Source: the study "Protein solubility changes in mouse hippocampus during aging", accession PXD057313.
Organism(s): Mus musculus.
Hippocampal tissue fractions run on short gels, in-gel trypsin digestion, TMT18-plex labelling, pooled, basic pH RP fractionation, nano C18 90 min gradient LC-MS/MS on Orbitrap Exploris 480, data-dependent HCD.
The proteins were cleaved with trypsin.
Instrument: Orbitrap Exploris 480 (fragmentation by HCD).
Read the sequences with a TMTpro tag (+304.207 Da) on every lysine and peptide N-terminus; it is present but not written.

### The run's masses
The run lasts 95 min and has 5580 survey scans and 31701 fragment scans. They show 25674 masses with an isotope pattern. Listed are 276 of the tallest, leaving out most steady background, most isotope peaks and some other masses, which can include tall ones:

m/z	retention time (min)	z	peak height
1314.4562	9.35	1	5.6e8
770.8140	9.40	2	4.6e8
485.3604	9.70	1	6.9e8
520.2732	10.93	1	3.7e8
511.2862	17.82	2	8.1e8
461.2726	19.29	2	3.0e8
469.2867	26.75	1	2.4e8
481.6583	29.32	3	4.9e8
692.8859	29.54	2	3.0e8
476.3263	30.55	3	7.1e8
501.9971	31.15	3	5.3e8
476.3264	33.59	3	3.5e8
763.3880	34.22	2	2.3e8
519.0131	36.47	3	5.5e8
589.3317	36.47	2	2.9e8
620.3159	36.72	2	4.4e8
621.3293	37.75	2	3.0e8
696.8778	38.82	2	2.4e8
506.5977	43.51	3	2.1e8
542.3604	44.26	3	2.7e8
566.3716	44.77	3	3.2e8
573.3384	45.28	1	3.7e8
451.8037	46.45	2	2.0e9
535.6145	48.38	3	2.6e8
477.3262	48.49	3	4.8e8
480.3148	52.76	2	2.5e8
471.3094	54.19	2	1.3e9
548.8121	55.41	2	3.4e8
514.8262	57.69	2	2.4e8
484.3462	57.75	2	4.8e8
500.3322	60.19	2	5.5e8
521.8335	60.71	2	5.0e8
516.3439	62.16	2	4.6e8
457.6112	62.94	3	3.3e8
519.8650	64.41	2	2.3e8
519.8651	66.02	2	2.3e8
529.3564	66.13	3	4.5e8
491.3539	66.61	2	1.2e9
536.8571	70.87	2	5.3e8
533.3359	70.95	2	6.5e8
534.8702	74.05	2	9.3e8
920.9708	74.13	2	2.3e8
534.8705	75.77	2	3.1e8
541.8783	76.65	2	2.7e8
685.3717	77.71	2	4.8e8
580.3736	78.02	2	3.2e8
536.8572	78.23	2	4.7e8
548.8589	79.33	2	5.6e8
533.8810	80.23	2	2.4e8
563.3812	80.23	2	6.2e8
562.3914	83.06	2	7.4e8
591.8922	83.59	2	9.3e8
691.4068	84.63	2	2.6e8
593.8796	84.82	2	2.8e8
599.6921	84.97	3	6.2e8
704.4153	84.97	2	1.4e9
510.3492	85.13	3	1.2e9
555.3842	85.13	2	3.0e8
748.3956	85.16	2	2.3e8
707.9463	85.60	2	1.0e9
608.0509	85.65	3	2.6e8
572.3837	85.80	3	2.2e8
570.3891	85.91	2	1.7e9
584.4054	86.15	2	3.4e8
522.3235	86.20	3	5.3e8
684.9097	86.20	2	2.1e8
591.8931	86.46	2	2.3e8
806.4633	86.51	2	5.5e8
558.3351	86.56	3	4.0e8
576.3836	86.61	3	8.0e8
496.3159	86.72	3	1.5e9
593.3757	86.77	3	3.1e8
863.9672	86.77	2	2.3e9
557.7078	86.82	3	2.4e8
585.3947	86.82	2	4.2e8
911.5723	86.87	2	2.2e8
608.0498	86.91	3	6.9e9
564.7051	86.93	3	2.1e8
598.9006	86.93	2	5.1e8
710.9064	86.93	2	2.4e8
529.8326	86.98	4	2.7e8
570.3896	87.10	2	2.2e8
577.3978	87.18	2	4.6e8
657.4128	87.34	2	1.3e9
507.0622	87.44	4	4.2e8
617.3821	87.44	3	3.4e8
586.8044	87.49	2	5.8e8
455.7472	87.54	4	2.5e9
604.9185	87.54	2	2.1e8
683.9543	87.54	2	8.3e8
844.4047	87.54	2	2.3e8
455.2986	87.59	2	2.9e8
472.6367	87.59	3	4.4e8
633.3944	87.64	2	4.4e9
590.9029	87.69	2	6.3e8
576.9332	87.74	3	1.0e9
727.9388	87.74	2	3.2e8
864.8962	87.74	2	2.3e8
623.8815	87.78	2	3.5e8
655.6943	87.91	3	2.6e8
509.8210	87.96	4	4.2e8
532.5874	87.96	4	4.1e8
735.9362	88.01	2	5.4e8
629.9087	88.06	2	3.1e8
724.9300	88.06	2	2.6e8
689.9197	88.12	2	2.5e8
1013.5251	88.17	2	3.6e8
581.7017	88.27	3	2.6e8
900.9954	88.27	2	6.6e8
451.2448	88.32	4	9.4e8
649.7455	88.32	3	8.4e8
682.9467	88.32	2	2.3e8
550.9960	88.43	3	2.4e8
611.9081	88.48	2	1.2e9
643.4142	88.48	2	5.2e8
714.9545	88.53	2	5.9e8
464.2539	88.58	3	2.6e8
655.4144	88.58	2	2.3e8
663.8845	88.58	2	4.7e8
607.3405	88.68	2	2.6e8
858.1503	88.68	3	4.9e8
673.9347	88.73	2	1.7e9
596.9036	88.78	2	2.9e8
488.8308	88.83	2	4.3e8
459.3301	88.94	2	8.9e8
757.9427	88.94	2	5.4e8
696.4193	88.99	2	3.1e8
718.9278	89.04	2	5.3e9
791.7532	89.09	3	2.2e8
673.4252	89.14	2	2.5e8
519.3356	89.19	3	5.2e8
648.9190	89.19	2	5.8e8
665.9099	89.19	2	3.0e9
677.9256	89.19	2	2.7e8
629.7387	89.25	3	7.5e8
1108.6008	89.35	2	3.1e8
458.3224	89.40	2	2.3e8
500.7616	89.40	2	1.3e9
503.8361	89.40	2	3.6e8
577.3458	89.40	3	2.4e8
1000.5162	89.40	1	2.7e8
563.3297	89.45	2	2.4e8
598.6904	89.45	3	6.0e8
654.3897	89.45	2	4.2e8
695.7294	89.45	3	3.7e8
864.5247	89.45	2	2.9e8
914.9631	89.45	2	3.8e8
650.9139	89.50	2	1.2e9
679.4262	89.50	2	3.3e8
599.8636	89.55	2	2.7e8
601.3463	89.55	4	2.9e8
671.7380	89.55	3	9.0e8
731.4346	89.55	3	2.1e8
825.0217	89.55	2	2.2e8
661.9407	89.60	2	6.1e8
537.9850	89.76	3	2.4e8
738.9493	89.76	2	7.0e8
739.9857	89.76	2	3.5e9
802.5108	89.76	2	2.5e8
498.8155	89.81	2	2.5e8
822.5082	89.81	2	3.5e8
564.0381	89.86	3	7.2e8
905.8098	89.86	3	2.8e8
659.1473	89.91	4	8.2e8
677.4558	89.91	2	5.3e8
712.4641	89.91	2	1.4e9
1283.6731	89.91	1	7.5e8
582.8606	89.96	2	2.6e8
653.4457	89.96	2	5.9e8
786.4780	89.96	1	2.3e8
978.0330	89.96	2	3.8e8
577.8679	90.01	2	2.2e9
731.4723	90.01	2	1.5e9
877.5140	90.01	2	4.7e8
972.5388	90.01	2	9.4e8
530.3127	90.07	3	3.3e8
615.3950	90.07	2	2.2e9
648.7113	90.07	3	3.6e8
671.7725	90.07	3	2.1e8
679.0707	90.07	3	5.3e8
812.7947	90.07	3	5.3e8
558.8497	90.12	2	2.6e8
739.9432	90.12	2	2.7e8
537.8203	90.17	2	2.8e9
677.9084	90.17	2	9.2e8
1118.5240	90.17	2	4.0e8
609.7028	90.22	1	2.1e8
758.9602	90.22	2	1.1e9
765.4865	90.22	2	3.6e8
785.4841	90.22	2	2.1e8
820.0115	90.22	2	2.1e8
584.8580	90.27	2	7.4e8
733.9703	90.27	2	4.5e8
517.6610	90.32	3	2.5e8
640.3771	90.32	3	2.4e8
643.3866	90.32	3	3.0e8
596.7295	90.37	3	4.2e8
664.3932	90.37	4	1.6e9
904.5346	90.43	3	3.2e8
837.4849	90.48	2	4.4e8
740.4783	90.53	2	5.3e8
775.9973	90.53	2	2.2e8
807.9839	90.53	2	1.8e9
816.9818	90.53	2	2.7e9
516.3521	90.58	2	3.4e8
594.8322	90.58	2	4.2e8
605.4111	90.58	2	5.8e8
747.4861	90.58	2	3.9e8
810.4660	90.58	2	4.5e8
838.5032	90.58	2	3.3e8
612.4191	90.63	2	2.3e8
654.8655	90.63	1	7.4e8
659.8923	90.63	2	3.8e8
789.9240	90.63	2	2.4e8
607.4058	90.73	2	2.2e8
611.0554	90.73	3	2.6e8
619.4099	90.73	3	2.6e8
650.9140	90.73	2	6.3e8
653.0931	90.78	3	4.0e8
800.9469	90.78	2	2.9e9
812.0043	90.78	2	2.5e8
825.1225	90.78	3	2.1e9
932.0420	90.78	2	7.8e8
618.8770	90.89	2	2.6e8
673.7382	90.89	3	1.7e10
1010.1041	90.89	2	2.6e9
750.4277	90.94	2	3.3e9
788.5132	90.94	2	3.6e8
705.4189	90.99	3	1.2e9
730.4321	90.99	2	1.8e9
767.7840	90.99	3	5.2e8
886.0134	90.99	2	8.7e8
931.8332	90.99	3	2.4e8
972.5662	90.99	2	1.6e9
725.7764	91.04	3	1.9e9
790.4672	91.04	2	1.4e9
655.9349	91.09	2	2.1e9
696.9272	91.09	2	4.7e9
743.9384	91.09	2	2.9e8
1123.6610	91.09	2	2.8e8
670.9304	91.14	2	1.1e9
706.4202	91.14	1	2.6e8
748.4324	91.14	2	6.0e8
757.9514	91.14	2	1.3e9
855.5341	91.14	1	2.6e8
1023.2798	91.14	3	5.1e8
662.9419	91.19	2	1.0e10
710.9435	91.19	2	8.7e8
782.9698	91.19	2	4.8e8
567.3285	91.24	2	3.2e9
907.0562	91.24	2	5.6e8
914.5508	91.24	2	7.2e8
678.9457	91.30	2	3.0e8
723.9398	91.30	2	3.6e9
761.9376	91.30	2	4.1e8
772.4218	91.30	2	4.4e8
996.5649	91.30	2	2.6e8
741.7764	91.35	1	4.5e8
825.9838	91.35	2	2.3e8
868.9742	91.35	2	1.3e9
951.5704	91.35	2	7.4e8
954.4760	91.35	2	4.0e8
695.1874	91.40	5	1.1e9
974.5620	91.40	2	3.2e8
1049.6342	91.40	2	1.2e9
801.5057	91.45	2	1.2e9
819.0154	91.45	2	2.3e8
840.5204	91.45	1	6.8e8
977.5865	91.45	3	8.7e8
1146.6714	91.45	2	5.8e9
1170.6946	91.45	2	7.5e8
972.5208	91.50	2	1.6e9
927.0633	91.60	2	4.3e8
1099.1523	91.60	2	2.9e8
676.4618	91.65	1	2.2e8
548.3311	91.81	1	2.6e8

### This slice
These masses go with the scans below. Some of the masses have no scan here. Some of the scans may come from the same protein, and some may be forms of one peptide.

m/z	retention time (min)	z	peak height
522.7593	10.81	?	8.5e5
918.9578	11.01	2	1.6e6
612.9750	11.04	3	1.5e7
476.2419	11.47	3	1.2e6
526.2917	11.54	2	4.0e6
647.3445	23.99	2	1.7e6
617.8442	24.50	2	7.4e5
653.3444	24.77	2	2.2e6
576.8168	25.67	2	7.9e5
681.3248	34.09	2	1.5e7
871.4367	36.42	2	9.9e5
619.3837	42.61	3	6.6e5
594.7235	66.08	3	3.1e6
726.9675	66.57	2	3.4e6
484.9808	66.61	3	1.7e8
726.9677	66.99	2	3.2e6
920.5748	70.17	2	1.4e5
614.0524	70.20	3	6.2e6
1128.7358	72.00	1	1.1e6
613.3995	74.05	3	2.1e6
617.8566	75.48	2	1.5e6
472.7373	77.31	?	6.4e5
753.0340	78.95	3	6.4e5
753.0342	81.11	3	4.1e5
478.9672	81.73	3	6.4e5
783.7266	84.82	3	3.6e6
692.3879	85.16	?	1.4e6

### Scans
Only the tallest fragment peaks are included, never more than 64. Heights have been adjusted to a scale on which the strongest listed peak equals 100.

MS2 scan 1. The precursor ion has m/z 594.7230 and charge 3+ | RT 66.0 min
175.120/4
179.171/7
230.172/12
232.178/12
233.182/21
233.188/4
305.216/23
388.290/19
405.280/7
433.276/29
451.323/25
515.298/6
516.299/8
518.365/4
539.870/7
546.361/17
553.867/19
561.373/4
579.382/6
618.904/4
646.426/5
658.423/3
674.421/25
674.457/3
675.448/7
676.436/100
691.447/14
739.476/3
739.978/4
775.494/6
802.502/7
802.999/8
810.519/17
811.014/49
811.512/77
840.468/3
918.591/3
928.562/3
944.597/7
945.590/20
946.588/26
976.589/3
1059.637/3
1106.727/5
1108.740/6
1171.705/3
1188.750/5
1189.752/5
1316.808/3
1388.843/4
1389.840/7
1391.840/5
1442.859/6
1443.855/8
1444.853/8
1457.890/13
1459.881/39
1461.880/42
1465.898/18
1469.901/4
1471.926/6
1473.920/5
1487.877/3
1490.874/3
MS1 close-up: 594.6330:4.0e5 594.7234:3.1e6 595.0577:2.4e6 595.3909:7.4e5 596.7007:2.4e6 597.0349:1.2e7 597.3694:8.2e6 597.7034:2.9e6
What each peak is: 676.44 (y3+), 433.28 (b1+), 451.32 (y1+), 674.42 (b3+), 305.22 (cleaved tag), 553.87 (b4++), 546.36 (b2+), 675.45 (y6++), 405.28 (a1+), 579.38 (y2+), 1108.74 (y4+), 1106.73 (b4+), 646.43 (a3+), 618.90 (y5++), 561.37 (y2-H2O+), 518.37 (a2+), 674.46 (int. LQK), 658.42 (y3-H2O+)
Proposed peptide: QLQKPQK [very strong]

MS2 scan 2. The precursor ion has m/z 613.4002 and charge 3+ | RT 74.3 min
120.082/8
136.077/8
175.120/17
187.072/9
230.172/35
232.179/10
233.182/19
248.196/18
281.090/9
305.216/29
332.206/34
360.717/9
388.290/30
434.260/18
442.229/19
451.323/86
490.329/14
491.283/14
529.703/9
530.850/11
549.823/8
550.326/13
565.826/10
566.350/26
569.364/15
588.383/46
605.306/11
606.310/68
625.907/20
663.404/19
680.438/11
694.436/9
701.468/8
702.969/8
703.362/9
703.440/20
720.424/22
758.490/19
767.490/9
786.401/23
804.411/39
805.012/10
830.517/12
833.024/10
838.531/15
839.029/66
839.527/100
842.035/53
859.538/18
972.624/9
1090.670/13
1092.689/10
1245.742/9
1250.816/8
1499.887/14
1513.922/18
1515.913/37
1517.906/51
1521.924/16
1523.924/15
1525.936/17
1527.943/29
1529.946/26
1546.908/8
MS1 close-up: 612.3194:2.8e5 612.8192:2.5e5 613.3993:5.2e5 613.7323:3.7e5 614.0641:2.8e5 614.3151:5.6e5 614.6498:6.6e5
What each peak is: 451.32 (y1+), 588.38 (y2+), 305.22 (cleaved tag), 625.91 (b6++), 758.49 (y4+), 859.54 (y5+), 434.26 (b1+), 569.36 (b5++), 490.33 (b3++), 972.62 (y6+), 694.44 (b7++), 701.47 (y3+), 702.97 (y7++), 1250.82 (b6+)
Proposed peptide: EKLTGLHK [very strong]
Another precursor seems to contribute: ADDPTMGEGPDK (3+, m/z 614.32): 491.28 (b2+), 566.35 (y2+), 606.31 (b3+), 663.40 (y3+), 703.36 (b4+), 720.42 (y4+), 804.41 (b5+)

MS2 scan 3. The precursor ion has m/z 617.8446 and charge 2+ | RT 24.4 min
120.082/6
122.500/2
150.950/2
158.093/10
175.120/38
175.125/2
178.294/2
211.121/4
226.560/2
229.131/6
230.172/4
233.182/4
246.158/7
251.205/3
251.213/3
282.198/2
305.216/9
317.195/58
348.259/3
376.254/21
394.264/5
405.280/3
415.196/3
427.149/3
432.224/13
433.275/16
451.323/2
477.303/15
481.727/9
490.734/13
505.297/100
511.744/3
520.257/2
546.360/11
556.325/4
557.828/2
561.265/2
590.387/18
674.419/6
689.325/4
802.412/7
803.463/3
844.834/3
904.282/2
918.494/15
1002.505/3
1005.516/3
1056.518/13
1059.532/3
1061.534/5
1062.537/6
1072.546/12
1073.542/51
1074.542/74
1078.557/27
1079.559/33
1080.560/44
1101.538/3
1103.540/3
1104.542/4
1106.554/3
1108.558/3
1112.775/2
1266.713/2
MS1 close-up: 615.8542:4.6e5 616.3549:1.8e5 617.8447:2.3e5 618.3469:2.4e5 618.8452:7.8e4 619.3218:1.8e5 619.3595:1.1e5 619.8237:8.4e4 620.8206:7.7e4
What each peak is: 317.20 (y3+), 175.12 (y1+), 433.28 (b1+), 918.49 (b5+), 432.22 (y4+), 546.36 (b2+), 158.09 (y1-NH3+), 305.22 (cleaved tag), 246.16 (y2+), 802.41 (y7+), 229.13 (y2-NH3+), 674.42 (b3+), 689.33 (y6+), 803.46 (b4+), 415.20 (y4-NH3+), 405.28 (a1+), 561.27 (y5+)
Proposed peptide: QLQEDAAR [very strong]

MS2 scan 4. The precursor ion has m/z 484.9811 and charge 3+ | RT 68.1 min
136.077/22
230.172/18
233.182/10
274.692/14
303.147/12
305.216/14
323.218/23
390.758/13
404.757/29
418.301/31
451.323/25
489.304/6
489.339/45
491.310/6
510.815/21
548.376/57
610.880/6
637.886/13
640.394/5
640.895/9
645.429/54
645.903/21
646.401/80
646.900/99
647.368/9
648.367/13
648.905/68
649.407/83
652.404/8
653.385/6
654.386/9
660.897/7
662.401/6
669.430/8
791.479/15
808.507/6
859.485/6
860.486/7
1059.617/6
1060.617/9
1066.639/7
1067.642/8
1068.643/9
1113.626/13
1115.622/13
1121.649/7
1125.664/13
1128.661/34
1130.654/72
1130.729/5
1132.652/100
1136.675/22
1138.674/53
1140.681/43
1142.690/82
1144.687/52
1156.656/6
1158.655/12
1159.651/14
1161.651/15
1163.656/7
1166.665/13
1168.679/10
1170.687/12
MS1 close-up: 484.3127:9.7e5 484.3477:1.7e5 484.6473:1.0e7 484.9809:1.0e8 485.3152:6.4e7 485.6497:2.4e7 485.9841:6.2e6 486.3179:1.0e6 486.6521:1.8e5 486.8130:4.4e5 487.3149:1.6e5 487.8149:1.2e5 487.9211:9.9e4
What each peak is: 548.38 (y2+), 645.43 (y3+), 489.34 (b2+), 418.30 (b1+), 404.76 (b4++), 451.32 (y1+), 323.22 (y3++), 136.08 (imm(Y)), 791.48 (b4-NH3+), 305.22 (cleaved tag), 274.69 (y2++), 652.40 (b3+), 808.51 (b4+)
Proposed peptide: LAYRPPK [very strong]

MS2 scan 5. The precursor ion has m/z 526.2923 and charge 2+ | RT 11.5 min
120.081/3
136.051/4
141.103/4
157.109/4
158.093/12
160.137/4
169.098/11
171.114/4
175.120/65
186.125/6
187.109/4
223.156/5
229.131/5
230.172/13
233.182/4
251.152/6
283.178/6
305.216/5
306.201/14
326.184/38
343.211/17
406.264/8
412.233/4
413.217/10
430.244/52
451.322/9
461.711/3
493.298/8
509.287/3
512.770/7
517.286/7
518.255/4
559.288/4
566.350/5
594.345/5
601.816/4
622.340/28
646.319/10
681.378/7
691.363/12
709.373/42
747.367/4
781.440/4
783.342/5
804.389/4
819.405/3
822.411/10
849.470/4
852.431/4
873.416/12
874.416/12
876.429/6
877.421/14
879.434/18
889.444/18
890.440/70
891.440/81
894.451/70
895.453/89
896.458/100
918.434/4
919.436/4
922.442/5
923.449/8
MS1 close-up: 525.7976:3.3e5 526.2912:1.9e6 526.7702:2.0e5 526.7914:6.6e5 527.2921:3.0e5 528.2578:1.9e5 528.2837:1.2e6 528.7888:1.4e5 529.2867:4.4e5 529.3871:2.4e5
What each peak is: 175.12 (y1+), 430.24 (y4+), 709.37 (b4+), 326.18 (y3-NH3+), 622.34 (b3+), 343.21 (y3+), 691.36 (b4-H2O+), 158.09 (y1-NH3+), 413.22 (y4-NH3+), 646.32 (y6+), 406.26 (b1+), 493.30 (b2+), 681.38 (a4+), 517.29 (prec-H2O++), 229.13 (y2-NH3+), 305.22 (cleaved tag), 594.35 (a3+), 157.11 (y1-H2O+), 412.23 (y4-H2O+), 559.29 (y5+)
Proposed peptide: TSESPAR [very strong]

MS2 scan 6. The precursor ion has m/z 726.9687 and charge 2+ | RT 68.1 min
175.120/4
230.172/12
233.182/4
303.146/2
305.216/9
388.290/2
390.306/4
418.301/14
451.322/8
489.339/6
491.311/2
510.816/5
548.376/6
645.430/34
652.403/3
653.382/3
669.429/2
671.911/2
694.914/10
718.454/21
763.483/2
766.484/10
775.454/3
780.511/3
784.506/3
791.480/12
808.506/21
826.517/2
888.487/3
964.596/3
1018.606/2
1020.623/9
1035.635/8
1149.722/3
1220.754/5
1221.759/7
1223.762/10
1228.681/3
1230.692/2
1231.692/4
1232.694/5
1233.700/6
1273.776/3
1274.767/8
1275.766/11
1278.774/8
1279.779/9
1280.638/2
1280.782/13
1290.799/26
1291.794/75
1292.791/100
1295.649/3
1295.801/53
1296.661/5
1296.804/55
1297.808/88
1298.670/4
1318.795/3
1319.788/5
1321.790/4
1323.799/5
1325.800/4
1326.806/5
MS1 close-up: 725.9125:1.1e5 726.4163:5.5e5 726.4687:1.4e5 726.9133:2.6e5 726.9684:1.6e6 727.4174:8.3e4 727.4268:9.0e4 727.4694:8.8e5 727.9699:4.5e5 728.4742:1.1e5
Same neutral mass as scan 4, at another charge and at about the same time. Recurring here: that scan's b1+, b2+, b3+, b4+, y1+, y2+ and y3+.
What each peak is: 645.43 (y3+), 808.51 (b4+), 718.45 (prec-NH3++), 418.30 (b1+), 791.48 (b4-NH3+), 305.22 (cleaved tag), 451.32 (y1+), 1035.64 (y6+), 489.34 (b2+), 548.38 (y2+), 390.31 (a1+), 780.51 (a4+), 784.51 (y4-NH3+), 652.40 (b3+), 964.60 (y5+), 1018.61 (y6-NH3+)
Proposed peptide: LAYRPPK [very strong]

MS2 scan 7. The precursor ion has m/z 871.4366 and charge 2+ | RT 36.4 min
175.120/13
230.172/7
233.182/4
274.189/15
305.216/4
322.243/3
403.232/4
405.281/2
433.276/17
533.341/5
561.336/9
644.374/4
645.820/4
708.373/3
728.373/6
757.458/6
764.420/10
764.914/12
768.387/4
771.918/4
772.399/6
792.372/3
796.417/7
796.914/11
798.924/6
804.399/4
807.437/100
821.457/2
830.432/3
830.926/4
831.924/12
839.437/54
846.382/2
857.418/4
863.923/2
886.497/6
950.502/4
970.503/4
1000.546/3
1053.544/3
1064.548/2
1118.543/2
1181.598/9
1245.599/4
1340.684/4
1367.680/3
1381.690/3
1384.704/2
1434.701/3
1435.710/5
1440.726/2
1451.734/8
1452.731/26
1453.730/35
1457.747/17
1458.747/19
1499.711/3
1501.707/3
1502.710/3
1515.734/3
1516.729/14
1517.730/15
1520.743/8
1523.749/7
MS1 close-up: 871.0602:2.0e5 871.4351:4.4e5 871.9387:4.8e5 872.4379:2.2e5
What each peak is: 839.44 (prec-CH4SO++), 433.28 (b1+), 274.19 (y2+), 175.12 (y1+), 561.34 (b2+), 728.37 (y6-CH4SO+), 886.50 (b5-CH4SO+), 757.46 (b4-CH4SO+), 533.34 (a2+), 970.50 (y8-CH4SO+), 1245.60 (y10-CH4SO+), 305.22 (cleaved tag), 644.37 (b3-CH4SO+), 403.23 (y3+), 857.42 (y7-CH4SO+), 950.50 (b5+), 792.37 (y6+), 708.37 (b3+), 1000.55 (b6-CH4SO+), 405.28 (a1+), 821.46 (b4+), 1064.55 (b6+)
Proposed peptide: QQM(+15.99)LENQM(+15.99)EVR [strong]

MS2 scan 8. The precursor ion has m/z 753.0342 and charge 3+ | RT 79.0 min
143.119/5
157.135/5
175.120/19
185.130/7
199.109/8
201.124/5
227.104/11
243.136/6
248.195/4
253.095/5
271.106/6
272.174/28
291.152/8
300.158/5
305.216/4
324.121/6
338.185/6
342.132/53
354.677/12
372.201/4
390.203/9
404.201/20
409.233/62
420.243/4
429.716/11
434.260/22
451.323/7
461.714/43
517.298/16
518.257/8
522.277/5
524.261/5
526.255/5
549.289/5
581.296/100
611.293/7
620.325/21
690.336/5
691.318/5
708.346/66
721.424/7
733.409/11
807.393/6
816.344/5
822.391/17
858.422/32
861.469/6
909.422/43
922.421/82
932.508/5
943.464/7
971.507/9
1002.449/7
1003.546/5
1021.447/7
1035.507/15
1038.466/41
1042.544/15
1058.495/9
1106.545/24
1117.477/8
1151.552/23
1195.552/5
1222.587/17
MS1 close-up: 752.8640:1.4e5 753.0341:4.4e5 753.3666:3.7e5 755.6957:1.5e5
What each peak is: 581.30 (b2+), 922.42 (b5+), 708.35 (y6+), 409.23 (y3+), 342.13 (int. PED), 909.42 (y8+), 1038.47 (y9+), 858.42 (b5-CH4SO+), 272.17 (y2+), 1106.55 (b7+), 1151.55 (y10+), 434.26 (b1+), 175.12 (y1+), 822.39 (y7+), 1222.59 (y11+), 517.30 (b2-CH4SO+), 1035.51 (b6+), 1042.54 (b7-CH4SO+), 354.68 (y6++), 227.10 (int. PE), 971.51 (b6-CH4SO+), 199.11 (int. PE-CO), 611.29 (y5+), 185.13 (int. LA), 1021.45 (y9-NH3+), 324.12 (int. PED-H2O), 807.39 (b4+), 243.14 (int. LE), 691.32 (y6-NH3+), 157.14 (int. LA-CO), 253.10 (int. DH), 690.34 (y6-H2O+), 524.26 (y4+), 526.26 (int. PEDLA), 300.16 (int. DLA), 305.22 (cleaved tag)
Proposed peptide: EM(+15.99)PEDLALESNPSDHPR [very strong]

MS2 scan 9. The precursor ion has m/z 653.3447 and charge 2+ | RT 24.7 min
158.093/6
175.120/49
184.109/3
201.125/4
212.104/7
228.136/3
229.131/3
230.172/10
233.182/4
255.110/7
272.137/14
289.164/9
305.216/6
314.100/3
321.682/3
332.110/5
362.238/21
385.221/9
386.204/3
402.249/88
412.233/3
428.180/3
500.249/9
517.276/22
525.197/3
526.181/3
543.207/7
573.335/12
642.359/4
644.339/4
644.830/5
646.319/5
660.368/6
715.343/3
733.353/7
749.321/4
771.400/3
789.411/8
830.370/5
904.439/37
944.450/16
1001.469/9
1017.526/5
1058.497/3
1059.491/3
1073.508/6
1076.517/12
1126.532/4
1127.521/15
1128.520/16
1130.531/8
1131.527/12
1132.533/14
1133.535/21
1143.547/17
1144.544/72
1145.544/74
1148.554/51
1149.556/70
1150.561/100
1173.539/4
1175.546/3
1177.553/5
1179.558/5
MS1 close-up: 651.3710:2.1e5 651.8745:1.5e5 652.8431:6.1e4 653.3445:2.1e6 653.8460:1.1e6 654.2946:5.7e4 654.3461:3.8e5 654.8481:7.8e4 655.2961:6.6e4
What each peak is: 402.25 (y3+), 175.12 (y1+), 904.44 (b6+), 517.28 (y4+), 362.24 (b1+), 944.45 (y8+), 272.14 (y2-NH3+), 573.34 (b3+), 289.16 (y2+), 500.25 (y4-NH3+), 385.22 (y3-NH3+), 789.41 (b5+), 733.35 (y6+), 543.21 (int. PNSED), 158.09 (y1-NH3+), 305.22 (cleaved tag), 660.37 (b4+), 644.83 (prec-NH3++), 830.37 (y7-NH3+), 646.32 (y5+), 1017.53 (b7+), 332.11 (int. SED), 644.34 (prec-H2O++), 642.36 (b4-H2O+), 428.18 (int. PNSE), 715.34 (y6-H2O+), 771.40 (b5-H2O+), 314.10 (int. SED-H2O)
Proposed peptide: GPNSEDLNR [very strong]

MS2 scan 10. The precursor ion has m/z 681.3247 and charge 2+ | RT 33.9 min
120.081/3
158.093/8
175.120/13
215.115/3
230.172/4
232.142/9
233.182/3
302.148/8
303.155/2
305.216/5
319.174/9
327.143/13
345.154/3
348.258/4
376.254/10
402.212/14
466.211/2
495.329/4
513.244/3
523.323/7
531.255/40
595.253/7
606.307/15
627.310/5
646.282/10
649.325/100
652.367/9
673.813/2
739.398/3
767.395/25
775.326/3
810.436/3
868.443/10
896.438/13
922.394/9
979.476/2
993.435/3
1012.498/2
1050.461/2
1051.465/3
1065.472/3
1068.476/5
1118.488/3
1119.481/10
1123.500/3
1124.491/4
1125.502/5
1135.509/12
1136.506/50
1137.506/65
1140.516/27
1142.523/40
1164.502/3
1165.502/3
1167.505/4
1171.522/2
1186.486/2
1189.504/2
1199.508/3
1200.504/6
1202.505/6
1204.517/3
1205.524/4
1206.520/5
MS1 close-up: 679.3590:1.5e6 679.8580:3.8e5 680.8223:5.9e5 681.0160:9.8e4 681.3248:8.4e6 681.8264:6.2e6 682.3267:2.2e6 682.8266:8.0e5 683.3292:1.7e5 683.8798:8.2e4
What each peak is: 649.33 (prec-CH4SO++), 531.26 (y5-CH4SO+), 767.40 (b4+), 402.21 (y4-CH4SO+), 896.44 (b5+), 175.12 (y1+), 646.28 (y6-CH4SO+), 376.25 (b1+), 868.44 (a5+), 232.14 (y2+), 319.17 (y3+), 652.37 (b3+), 922.39 (y8-CH4SO+), 302.15 (y3-NH3+), 158.09 (y1-NH3+), 595.25 (y5+), 523.32 (b2+), 305.22 (cleaved tag), 495.33 (a2+), 348.26 (a1+), 215.12 (y2-NH3+), 775.33 (y7-CH4SO+), 120.08 (imm(F)), 739.40 (a4+), 979.48 (b6-CH4SO+), 466.21 (y4+)
Proposed peptide: AFEDEM(+15.99)SGR [very strong]

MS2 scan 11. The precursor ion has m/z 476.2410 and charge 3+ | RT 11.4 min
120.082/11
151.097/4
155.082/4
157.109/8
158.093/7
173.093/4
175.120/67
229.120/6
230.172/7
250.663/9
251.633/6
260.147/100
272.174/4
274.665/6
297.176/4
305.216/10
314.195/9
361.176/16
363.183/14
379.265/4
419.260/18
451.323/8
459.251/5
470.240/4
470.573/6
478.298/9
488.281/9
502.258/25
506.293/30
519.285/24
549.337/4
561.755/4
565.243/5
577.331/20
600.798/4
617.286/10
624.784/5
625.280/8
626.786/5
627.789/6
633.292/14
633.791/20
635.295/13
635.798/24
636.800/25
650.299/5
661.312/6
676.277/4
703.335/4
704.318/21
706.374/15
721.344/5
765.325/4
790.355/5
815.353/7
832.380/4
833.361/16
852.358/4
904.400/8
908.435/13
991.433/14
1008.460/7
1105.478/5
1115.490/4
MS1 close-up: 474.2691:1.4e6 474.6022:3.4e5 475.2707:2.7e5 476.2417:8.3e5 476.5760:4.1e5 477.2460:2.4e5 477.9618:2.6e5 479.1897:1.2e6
What each peak is: 260.15 (y4++), 175.12 (y1+), 506.29 (b2+), 502.26 (y4-NH3+), 519.29 (y4+), 704.32 (y6-NH3+), 577.33 (b3+), 419.26 (b1+), 361.18 (y6++), 833.36 (y7-NH3+), 706.37 (b4+), 991.43 (y9-NH3+), 908.44 (b6+), 617.29 (y5-NH3+), 305.22 (cleaved tag), 488.28 (b2-H2O+), 478.30 (a2+), 314.20 (y2-NH3+), 904.40 (y8-NH3+), 157.11 (y1-H2O+), 1008.46 (y9+), 158.09 (y1-NH3+), 251.63 (y4-NH3++), 470.57 (prec-H2O+++ isotope), 721.34 (y6+), 470.24 (prec-H2O+++), 832.38 (y7-H2O+), 703.34 (y6-H2O+), 549.34 (a3+)
Proposed peptide: NSAESDGMRR [very strong]

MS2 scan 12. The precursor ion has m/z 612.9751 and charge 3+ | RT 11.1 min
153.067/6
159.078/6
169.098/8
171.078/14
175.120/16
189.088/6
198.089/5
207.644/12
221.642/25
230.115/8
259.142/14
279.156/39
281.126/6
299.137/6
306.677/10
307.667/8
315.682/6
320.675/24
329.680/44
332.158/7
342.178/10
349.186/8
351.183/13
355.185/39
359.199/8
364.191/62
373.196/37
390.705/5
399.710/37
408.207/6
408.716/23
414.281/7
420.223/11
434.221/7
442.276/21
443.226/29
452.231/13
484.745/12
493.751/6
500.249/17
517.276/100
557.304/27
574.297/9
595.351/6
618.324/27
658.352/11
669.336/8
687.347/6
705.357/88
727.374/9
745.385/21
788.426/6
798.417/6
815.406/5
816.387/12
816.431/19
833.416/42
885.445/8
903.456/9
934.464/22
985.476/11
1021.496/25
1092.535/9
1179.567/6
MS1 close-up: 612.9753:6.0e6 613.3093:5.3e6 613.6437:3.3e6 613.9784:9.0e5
What each peak is: 517.28 (y5+), 705.36 (y7+), 364.19 (b4-H2O++), 329.68 (b3++), 833.42 (y8+), 279.16 (b2++), 373.20 (b4++), 399.71 (b5-H2O++), 443.23 (b6-H2O++), 557.30 (b2+), 618.32 (y6+), 1021.50 (y10+), 221.64 (b1++), 320.68 (b3-H2O++), 408.72 (b5++), 934.46 (y9+), 745.39 (b4+), 442.28 (b1+), 500.25 (y5-NH3+), 175.12 (y1+), 171.08 (int. TS-H2O), 259.14 (y5++), 452.23 (b6++), 816.39 (y8-NH3+), 420.22 (y4+), 658.35 (b3+), 903.46 (b6+), 727.37 (b4-H2O+), 1092.54 (y11+), 349.19 (y3+), 885.45 (b6-H2O+), 230.12 (int. TQ), 169.10 (int. PA), 414.28 (a1+), 332.16 (y3-NH3+), 189.09 (int. TS), 408.21 (y8-H2O++), 159.08 (int. SA), 493.75 (b7-H2O++), 1179.57 (y12+), 798.42 (b5-H2O+), 687.35 (y7-H2O+), 815.41 (y8-H2O+)
Proposed peptide: HDTSASTQSTPASSR [very strong]

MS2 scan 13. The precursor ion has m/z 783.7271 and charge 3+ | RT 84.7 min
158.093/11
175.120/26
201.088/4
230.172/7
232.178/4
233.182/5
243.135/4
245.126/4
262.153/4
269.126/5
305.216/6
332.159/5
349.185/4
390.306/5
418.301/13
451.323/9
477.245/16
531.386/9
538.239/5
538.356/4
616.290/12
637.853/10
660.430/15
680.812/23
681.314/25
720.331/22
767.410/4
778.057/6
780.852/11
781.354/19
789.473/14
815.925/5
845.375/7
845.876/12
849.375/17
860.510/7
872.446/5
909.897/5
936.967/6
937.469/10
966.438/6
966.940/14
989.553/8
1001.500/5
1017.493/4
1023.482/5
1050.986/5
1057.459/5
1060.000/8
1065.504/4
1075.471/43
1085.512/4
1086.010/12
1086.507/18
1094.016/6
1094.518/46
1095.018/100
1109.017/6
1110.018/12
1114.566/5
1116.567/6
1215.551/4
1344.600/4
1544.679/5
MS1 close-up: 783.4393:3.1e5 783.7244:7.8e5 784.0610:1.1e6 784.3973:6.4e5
What each peak is: 1075.47 (y10+), 175.12 (y1+), 681.31 (y12++ isotope), 680.81 (y12++), 720.33 (y7+), 781.35 (y14++ isotope), 849.38 (y8+), 477.25 (y4+), 660.43 (b3+), 789.47 (b4+), 418.30 (b1+), 845.88 (y15++ isotope), 616.29 (y11++), 158.09 (y1-NH3+), 780.85 (y14++), 637.85 (b8++), 937.47 (b14++ isotope), 531.39 (b2+), 989.55 (b6+), 860.51 (b5+), 845.38 (y15++), 305.22 (cleaved tag), 936.97 (b14++), 778.06 (prec-NH3+++), 966.44 (y17++), 538.24 (y10++), 1057.46 (y10-H2O+), 390.31 (a1+), 332.16 (y6++), 909.90 (y16++), 872.45 (b13++), 201.09 (int. EA), 245.13 (y2-NH3+), 262.15 (y2+), 349.19 (y3+), 243.14 (int. LE)
Proposed peptide: LLEEAEERPEEGGEQSSR [very strong]

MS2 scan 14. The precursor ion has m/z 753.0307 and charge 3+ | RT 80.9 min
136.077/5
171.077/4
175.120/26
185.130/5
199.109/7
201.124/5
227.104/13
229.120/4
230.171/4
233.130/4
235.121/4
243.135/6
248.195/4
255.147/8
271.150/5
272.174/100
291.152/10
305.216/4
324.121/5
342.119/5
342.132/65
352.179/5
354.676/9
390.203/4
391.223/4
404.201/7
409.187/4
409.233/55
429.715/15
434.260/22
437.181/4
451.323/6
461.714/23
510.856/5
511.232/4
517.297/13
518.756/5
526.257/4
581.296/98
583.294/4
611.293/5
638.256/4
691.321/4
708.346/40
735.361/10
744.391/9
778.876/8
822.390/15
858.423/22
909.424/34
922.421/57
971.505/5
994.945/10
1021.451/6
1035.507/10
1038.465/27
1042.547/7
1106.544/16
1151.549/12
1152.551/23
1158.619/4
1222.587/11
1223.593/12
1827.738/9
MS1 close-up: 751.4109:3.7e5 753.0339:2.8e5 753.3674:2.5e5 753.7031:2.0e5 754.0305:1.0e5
Same precursor as scan 8, but 2 min later. Shared peaks include scan 8's y5+, y6+, y6++, y7+, y8+, y9+, y10+ and y11+.
What each peak is: 272.17 (y2+), 581.30 (b2+), 342.13 (int. PED), 922.42 (b5+), 409.23 (y3+), 708.35 (y6+), 909.42 (y8+), 1038.47 (y9+), 175.12 (y1+), 858.42 (b5-CH4SO+), 434.26 (b1+), 1106.54 (b7+), 822.39 (y7+), 227.10 (int. PE), 517.30 (b2-CH4SO+), 1151.55 (y10+), 1223.59 (y11+ isotope), 1222.59 (y11+), 1035.51 (b6+), 354.68 (y6++), 255.15 (y2-NH3+), 1042.55 (b7-CH4SO+), 199.11 (int. PE-CO), 243.14 (int. LE), 324.12 (int. PED-H2O), 971.51 (b6-CH4SO+), 201.12 (int. DL-CO), 185.13 (int. LA), 611.29 (y5+), 229.12 (int. DL), 235.12 (int. HP), 391.22 (y3-H2O+), 437.18 (int. PSDH), 305.22 (cleaved tag), 526.26 (int. PEDLA), 691.32 (y6-NH3+)
Proposed peptide: EM(+15.99)PEDLALESNPSDHPR [very strong]

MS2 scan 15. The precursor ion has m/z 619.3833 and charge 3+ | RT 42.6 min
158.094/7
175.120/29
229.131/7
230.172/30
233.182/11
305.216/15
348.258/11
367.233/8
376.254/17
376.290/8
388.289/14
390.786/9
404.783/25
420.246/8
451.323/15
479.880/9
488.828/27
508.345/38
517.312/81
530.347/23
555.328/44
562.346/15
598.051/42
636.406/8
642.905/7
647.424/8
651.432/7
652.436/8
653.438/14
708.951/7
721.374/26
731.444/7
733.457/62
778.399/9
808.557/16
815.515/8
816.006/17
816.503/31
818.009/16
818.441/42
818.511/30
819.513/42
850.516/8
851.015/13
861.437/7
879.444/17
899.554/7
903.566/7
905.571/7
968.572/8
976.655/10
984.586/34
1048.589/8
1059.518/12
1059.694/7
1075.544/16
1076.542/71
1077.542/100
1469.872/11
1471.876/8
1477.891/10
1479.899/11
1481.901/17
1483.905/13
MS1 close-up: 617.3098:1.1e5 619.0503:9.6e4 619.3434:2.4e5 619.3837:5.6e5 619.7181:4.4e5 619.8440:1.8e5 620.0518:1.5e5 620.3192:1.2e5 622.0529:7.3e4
What each peak is: 733.46 (y4+), 598.05 (prec-CH4SO+++), 508.35 (y2+), 984.59 (y7-CH4SO+), 488.83 (b4++), 404.78 (b2++), 376.25 (b1+), 808.56 (b2+), 451.32 (y1+), 562.35 (b5++), 305.22 (cleaved tag), 348.26 (a1+), 976.66 (b4+), 636.41 (y3+), 367.23 (y4++), 1048.59 (y7+), 1059.69 (b5-CH4SO+)
Proposed peptide: AKPAM(+15.99)PQGK [very strong]

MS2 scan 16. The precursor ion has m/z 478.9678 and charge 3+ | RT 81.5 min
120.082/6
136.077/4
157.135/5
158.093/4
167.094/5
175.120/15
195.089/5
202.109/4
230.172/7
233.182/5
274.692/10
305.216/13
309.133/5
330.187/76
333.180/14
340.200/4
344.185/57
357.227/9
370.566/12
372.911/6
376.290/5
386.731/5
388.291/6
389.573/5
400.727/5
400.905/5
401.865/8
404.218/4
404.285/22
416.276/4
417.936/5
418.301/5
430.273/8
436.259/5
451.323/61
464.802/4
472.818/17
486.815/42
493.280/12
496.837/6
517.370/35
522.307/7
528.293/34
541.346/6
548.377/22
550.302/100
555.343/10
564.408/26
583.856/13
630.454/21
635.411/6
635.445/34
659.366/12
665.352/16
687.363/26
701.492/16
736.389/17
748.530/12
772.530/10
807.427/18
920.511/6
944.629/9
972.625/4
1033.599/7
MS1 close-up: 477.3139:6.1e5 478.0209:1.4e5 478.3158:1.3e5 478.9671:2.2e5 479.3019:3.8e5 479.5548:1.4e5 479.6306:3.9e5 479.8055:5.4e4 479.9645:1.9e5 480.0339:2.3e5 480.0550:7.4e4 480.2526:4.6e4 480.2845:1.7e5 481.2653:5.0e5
What each peak is: 550.30 (b3+), 451.32 (y1+), 344.19 (b4++), 635.45 (y3+), 687.36 (b4+), 564.41 (y2+), 305.22 (cleaved tag), 493.28 (b2+), 748.53 (y4+), 659.37 (a4+), 522.31 (a3+), 436.26 (b1+), 400.73 (b5++)
Proposed peptide: MGGHLALK [very strong]

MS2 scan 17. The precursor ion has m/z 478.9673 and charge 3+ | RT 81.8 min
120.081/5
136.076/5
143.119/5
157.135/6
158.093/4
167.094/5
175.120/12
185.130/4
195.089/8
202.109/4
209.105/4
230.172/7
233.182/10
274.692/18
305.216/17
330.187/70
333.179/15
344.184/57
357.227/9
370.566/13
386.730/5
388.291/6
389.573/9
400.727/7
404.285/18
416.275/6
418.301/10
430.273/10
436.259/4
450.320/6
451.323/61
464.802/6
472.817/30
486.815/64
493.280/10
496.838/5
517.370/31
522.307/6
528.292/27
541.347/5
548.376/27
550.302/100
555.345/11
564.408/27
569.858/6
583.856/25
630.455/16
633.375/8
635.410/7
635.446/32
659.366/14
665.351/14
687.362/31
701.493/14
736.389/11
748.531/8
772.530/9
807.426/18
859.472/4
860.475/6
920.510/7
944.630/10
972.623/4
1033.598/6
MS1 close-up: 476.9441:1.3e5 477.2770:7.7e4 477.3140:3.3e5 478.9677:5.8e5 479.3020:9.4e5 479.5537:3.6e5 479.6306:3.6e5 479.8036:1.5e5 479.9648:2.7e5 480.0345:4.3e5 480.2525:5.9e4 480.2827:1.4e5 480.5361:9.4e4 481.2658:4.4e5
Same precursor as scan 16 and at about the same time. Shared peaks include scan 16's b3+, b4+, b4++, b5++, y1+, y2+, y3+ and y4+.
What each peak is: 550.30 (b3+), 451.32 (y1+), 344.18 (b4++), 635.45 (y3+), 687.36 (b4+), 564.41 (y2+), 305.22 (cleaved tag), 659.37 (a4+), 493.28 (b2+), 748.53 (y4+), 400.73 (b5++), 522.31 (a3+), 436.26 (b1+)
Proposed peptide: MGGHLALK [very strong]

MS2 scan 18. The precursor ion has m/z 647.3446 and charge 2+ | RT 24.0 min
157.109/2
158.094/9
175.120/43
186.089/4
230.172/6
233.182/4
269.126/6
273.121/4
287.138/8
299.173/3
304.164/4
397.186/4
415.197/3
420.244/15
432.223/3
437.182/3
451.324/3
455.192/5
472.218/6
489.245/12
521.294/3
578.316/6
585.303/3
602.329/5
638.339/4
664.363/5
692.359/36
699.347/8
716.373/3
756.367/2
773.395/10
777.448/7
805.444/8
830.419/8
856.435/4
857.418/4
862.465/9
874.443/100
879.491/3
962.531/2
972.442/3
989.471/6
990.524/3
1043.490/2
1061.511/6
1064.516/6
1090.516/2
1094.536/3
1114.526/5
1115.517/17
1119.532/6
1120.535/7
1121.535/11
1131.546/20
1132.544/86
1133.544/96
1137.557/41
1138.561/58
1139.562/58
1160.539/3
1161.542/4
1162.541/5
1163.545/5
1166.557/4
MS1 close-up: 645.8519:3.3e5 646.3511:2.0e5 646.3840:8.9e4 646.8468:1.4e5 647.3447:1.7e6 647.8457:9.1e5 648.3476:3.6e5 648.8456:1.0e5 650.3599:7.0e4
What each peak is: 874.44 (y8+), 175.12 (y1+), 692.36 (b4+), 420.24 (b1+), 489.25 (y4+), 773.40 (y7+), 158.09 (y1-NH3+), 862.47 (b6+), 699.35 (y6-NH3+), 287.14 (y2-NH3+), 805.44 (b5+), 777.45 (a5+), 472.22 (y4-NH3+), 578.32 (b3+), 602.33 (y5+), 664.36 (a4+), 638.34 (prec-H2O++), 856.44 (y8-H2O+), 857.42 (y8-NH3+), 304.16 (y2+), 273.12 (int. TGN), 990.52 (b7+), 521.29 (b2+), 585.30 (y5-NH3+), 716.37 (y6+), 415.20 (y3-NH3+), 299.17 (int. IGQ), 432.22 (y3+), 756.37 (y7-NH3+), 962.53 (a7+), 157.11 (y1-H2O+)
Proposed peptide: DTGNIGQER [very strong]

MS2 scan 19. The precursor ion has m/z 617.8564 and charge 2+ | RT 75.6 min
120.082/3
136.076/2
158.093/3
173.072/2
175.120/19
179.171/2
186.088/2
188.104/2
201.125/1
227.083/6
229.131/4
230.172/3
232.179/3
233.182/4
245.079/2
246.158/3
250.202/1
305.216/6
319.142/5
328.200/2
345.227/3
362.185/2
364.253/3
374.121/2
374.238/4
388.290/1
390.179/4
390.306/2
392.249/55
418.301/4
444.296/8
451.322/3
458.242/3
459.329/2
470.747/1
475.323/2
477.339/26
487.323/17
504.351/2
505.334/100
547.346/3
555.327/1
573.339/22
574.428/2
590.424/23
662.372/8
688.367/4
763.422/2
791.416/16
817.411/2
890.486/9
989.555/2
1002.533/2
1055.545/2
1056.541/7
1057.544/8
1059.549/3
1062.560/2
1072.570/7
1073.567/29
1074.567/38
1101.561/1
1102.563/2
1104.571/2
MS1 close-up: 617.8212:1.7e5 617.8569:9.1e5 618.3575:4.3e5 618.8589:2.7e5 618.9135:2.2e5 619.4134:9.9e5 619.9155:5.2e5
What each peak is: 573.34 (y5+), 175.12 (y1+), 791.42 (b4+), 890.49 (b5+), 444.30 (y4+), 662.37 (b3+), 305.22 (cleaved tag), 229.13 (y2-NH3+), 688.37 (y6+), 418.30 (b1+), 158.09 (y1-NH3+), 547.35 (b2+), 246.16 (y2+), 345.23 (y3+), 817.41 (y7+), 390.31 (a1+), 989.56 (b6+), 328.20 (y3-NH3+), 763.42 (a4+), 374.12 (int. EDE), 555.33 (y5-H2O+)
Proposed peptide: LEDEVVAR [very strong]

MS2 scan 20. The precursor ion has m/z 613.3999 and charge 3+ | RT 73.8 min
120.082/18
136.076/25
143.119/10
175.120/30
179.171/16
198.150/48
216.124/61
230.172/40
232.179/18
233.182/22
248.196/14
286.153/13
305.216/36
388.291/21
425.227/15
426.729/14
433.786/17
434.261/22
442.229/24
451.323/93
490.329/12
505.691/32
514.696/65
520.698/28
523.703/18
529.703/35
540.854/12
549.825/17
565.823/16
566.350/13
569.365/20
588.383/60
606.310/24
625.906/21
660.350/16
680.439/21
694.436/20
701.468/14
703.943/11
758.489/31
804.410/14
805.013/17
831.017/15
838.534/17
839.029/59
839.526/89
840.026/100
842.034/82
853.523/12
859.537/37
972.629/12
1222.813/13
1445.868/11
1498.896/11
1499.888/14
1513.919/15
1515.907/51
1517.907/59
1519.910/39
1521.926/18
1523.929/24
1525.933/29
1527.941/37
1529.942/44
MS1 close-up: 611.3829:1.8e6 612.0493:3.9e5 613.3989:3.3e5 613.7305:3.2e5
Same precursor as scan 2. Shared peaks include that scan's b6++, b7++, y1+, y2+, y3+, y4+, y5+ and y6+.
What each peak is: 451.32 (y1+), 588.38 (y2+), 859.54 (y5+), 305.22 (cleaved tag), 758.49 (y4+), 434.26 (b1+), 625.91 (b6++), 694.44 (b7++), 569.37 (b5++), 433.79 (b2++), 701.47 (y3+), 490.33 (b3++), 540.85 (b4++), 972.63 (y6+)
Proposed peptide: EKLTGLHK [very strong]

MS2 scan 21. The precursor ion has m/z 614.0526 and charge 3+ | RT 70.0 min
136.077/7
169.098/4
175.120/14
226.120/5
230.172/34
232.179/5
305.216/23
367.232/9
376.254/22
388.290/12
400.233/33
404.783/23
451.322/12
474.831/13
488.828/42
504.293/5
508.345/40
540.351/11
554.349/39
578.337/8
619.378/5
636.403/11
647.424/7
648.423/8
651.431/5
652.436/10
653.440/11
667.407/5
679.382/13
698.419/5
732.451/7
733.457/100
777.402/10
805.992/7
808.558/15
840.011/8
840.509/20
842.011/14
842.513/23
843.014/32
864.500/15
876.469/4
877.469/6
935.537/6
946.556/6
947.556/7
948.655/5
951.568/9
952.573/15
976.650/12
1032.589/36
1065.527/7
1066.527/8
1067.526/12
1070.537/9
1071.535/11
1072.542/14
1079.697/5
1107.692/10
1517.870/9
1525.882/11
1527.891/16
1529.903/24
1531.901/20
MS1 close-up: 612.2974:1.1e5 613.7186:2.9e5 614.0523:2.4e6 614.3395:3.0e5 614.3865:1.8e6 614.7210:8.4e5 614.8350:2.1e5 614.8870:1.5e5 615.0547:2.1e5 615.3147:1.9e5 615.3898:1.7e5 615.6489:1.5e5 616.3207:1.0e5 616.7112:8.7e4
Against scan 15, this peptide measures about 15.99 Da lighter. Recurring here: scan 15's b2++, b4+, b4++, y1+, y2+, y3+, y4+ and y4++. Moved by the same mass, divided by the ion's charge: that scan's b5++ to 554.35, y7+ to 1032.59.
What each peak is: 733.46 (y4+), 488.83 (b4++), 508.35 (y2+), 554.35 (b5++), 1032.59 (y7+), 305.22 (cleaved tag), 404.78 (b2++), 376.25 (b1+), 808.56 (b2+), 864.50 (y5+), 451.32 (y1+), 976.65 (b4+), 636.40 (y3+), 1107.69 (b5+), 367.23 (y4++), 935.54 (y6+), 619.38 (y3-NH3+), 1079.70 (a5+), 226.12 (int. PQ), 948.66 (a4+), 169.10 (int. PA)
Proposed peptide: AKPAMPQGK [very strong]

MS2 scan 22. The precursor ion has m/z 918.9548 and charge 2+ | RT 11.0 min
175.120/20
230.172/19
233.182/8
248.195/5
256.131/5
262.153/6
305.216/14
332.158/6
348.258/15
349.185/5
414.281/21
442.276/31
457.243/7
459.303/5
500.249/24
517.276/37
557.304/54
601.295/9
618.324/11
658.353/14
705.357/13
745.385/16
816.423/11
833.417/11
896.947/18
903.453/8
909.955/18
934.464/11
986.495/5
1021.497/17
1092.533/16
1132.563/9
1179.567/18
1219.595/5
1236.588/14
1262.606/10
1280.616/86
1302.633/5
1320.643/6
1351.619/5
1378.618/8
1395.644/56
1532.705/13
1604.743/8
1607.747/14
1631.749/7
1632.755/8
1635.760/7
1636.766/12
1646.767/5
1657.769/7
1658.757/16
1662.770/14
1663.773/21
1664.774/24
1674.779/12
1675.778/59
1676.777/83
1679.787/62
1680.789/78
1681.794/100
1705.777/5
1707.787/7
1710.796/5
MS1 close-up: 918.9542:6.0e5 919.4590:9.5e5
The same neutral mass as scan 12, in a different charge state and at about the same time. The peaks in common include scan 12's y5+, y6+, y7+, y8+, y9+, y10+, y11+ and y12+.
What each peak is: 1280.62 (y13+), 1395.64 (y14+), 557.30 (b2+), 517.28 (y5+), 442.28 (b1+), 500.25 (y5-NH3+), 414.28 (a1+), 175.12 (y1+), 909.96 (prec-H2O++), 1179.57 (y12+), 1021.50 (y10+), 1092.53 (y11+), 745.39 (b4+), 658.35 (b3+), 305.22 (cleaved tag), 705.36 (y7+), 816.42 (b5+), 934.46 (y9+), 618.32 (y6+), 833.42 (y8+), 1262.61 (y13-H2O+), 1132.56 (b8+), 601.30 (y6-NH3+), 1378.62 (y14-NH3+), 903.45 (b6+), 332.16 (y3-NH3+), 1320.64 (b10+), 262.15 (y2+), 1302.63 (b10-H2O+), 1219.60 (b9+), 256.13 (int. PAS), 349.19 (y3+), 986.50 (b7-H2O+)
Proposed peptide: HDTSASTQSTPASSR [strong]

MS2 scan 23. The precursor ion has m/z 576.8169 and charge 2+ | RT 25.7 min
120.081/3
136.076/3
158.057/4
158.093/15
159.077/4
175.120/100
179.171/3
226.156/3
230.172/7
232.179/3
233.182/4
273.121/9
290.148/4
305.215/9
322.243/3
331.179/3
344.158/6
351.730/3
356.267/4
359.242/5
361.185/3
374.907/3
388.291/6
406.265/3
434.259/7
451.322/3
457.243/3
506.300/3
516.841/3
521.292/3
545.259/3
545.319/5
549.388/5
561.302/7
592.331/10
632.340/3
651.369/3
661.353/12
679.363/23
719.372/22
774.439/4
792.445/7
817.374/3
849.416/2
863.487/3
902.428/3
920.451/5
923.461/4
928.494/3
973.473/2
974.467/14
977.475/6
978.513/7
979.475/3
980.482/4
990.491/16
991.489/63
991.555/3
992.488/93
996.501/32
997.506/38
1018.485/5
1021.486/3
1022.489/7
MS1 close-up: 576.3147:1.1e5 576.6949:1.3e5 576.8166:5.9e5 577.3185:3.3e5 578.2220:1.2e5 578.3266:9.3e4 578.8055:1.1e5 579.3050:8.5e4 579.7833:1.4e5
What each peak is: 175.12 (y1+), 679.36 (b4+), 719.37 (y7+), 158.09 (y1-NH3+), 661.35 (b4-H2O+), 592.33 (b3+), 305.22 (cleaved tag), 273.12 (y2-NH3+), 792.45 (b5+), 434.26 (b1+), 978.51 (b7+), 561.30 (y5+), 344.16 (y3-NH3+), 774.44 (b5-H2O+), 290.15 (y2+), 632.34 (y6+), 361.19 (y3+), 863.49 (b6+), 406.27 (a1+), 457.24 (y4-NH3+), 651.37 (a4+), 521.29 (b2+)
Proposed peptide: ESASLADR [very strong]

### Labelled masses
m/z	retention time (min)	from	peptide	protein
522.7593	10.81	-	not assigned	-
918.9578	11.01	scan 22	HDTSASTQSTPASSR	Sptbn1
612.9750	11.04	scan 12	HDTSASTQSTPASSR	Sptbn1
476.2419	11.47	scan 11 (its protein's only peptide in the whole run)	NSAESDGMRR	Xpnpep1 (rests on one peptide)
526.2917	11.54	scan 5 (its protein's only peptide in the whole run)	TSESPAR	Dync1li2 (rests on one peptide)
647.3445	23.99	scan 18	DTGNIGQER	Sptbn1
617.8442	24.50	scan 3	QLQEDAAR	Sptbn1
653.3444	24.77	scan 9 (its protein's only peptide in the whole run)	GPNSEDLNR	Trappc10 (rests on one peptide)
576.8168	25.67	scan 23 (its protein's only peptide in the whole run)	ESASLADR	Evi5 (rests on one peptide)
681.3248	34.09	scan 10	AFEDEM(+15.99)SGR	Sptbn1
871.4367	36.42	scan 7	QQM(+15.99)LENQM(+15.99)EVR	Sptbn1
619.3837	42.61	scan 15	AKPAM(+15.99)PQGK	Acly
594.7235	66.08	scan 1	QLQKPQK	Nemf
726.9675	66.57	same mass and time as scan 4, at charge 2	LAYRPPK	Cyc1
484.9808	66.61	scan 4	LAYRPPK	Cyc1
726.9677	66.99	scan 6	LAYRPPK	Cyc1
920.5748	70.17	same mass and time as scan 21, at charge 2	AKPAMPQGK	Acly
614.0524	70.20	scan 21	AKPAMPQGK	Acly
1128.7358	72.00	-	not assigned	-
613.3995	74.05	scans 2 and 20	EKLTGLHK	Sptbn1
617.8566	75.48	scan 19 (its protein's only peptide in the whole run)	LEDEVVAR	Chd8 (rests on one peptide)
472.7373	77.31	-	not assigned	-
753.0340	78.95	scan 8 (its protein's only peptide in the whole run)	EM(+15.99)PEDLALESNPSDHPR	Ccnyl1 (rests on one peptide)
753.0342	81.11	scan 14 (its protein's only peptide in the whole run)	EM(+15.99)PEDLALESNPSDHPR	Ccnyl1 (rests on one peptide)
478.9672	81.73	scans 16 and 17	MGGHLALK	Akap9
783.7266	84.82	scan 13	LLEEAEERPEEGGEQSSR	Akap9
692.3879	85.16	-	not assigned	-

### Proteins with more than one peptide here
- Scans 2, 3, 7, 10, 12, 18, 20 and 22: 6 peptides of Spectrin beta chain, non-erythrocytic 1 (Sptbn1, Q62261). These scans cover residues 682-690, 1353-1360, 1422-1432, 1746-1754, 1862-1869 and 2310-2324 of its 2363 residues.
- Scans 13, 16 and 17: 2 peptides of A-kinase anchor protein 9 (Akap9, Q70FJ1). These scans cover residues 2603-2620 and 3633-3640 of its 3797 residues.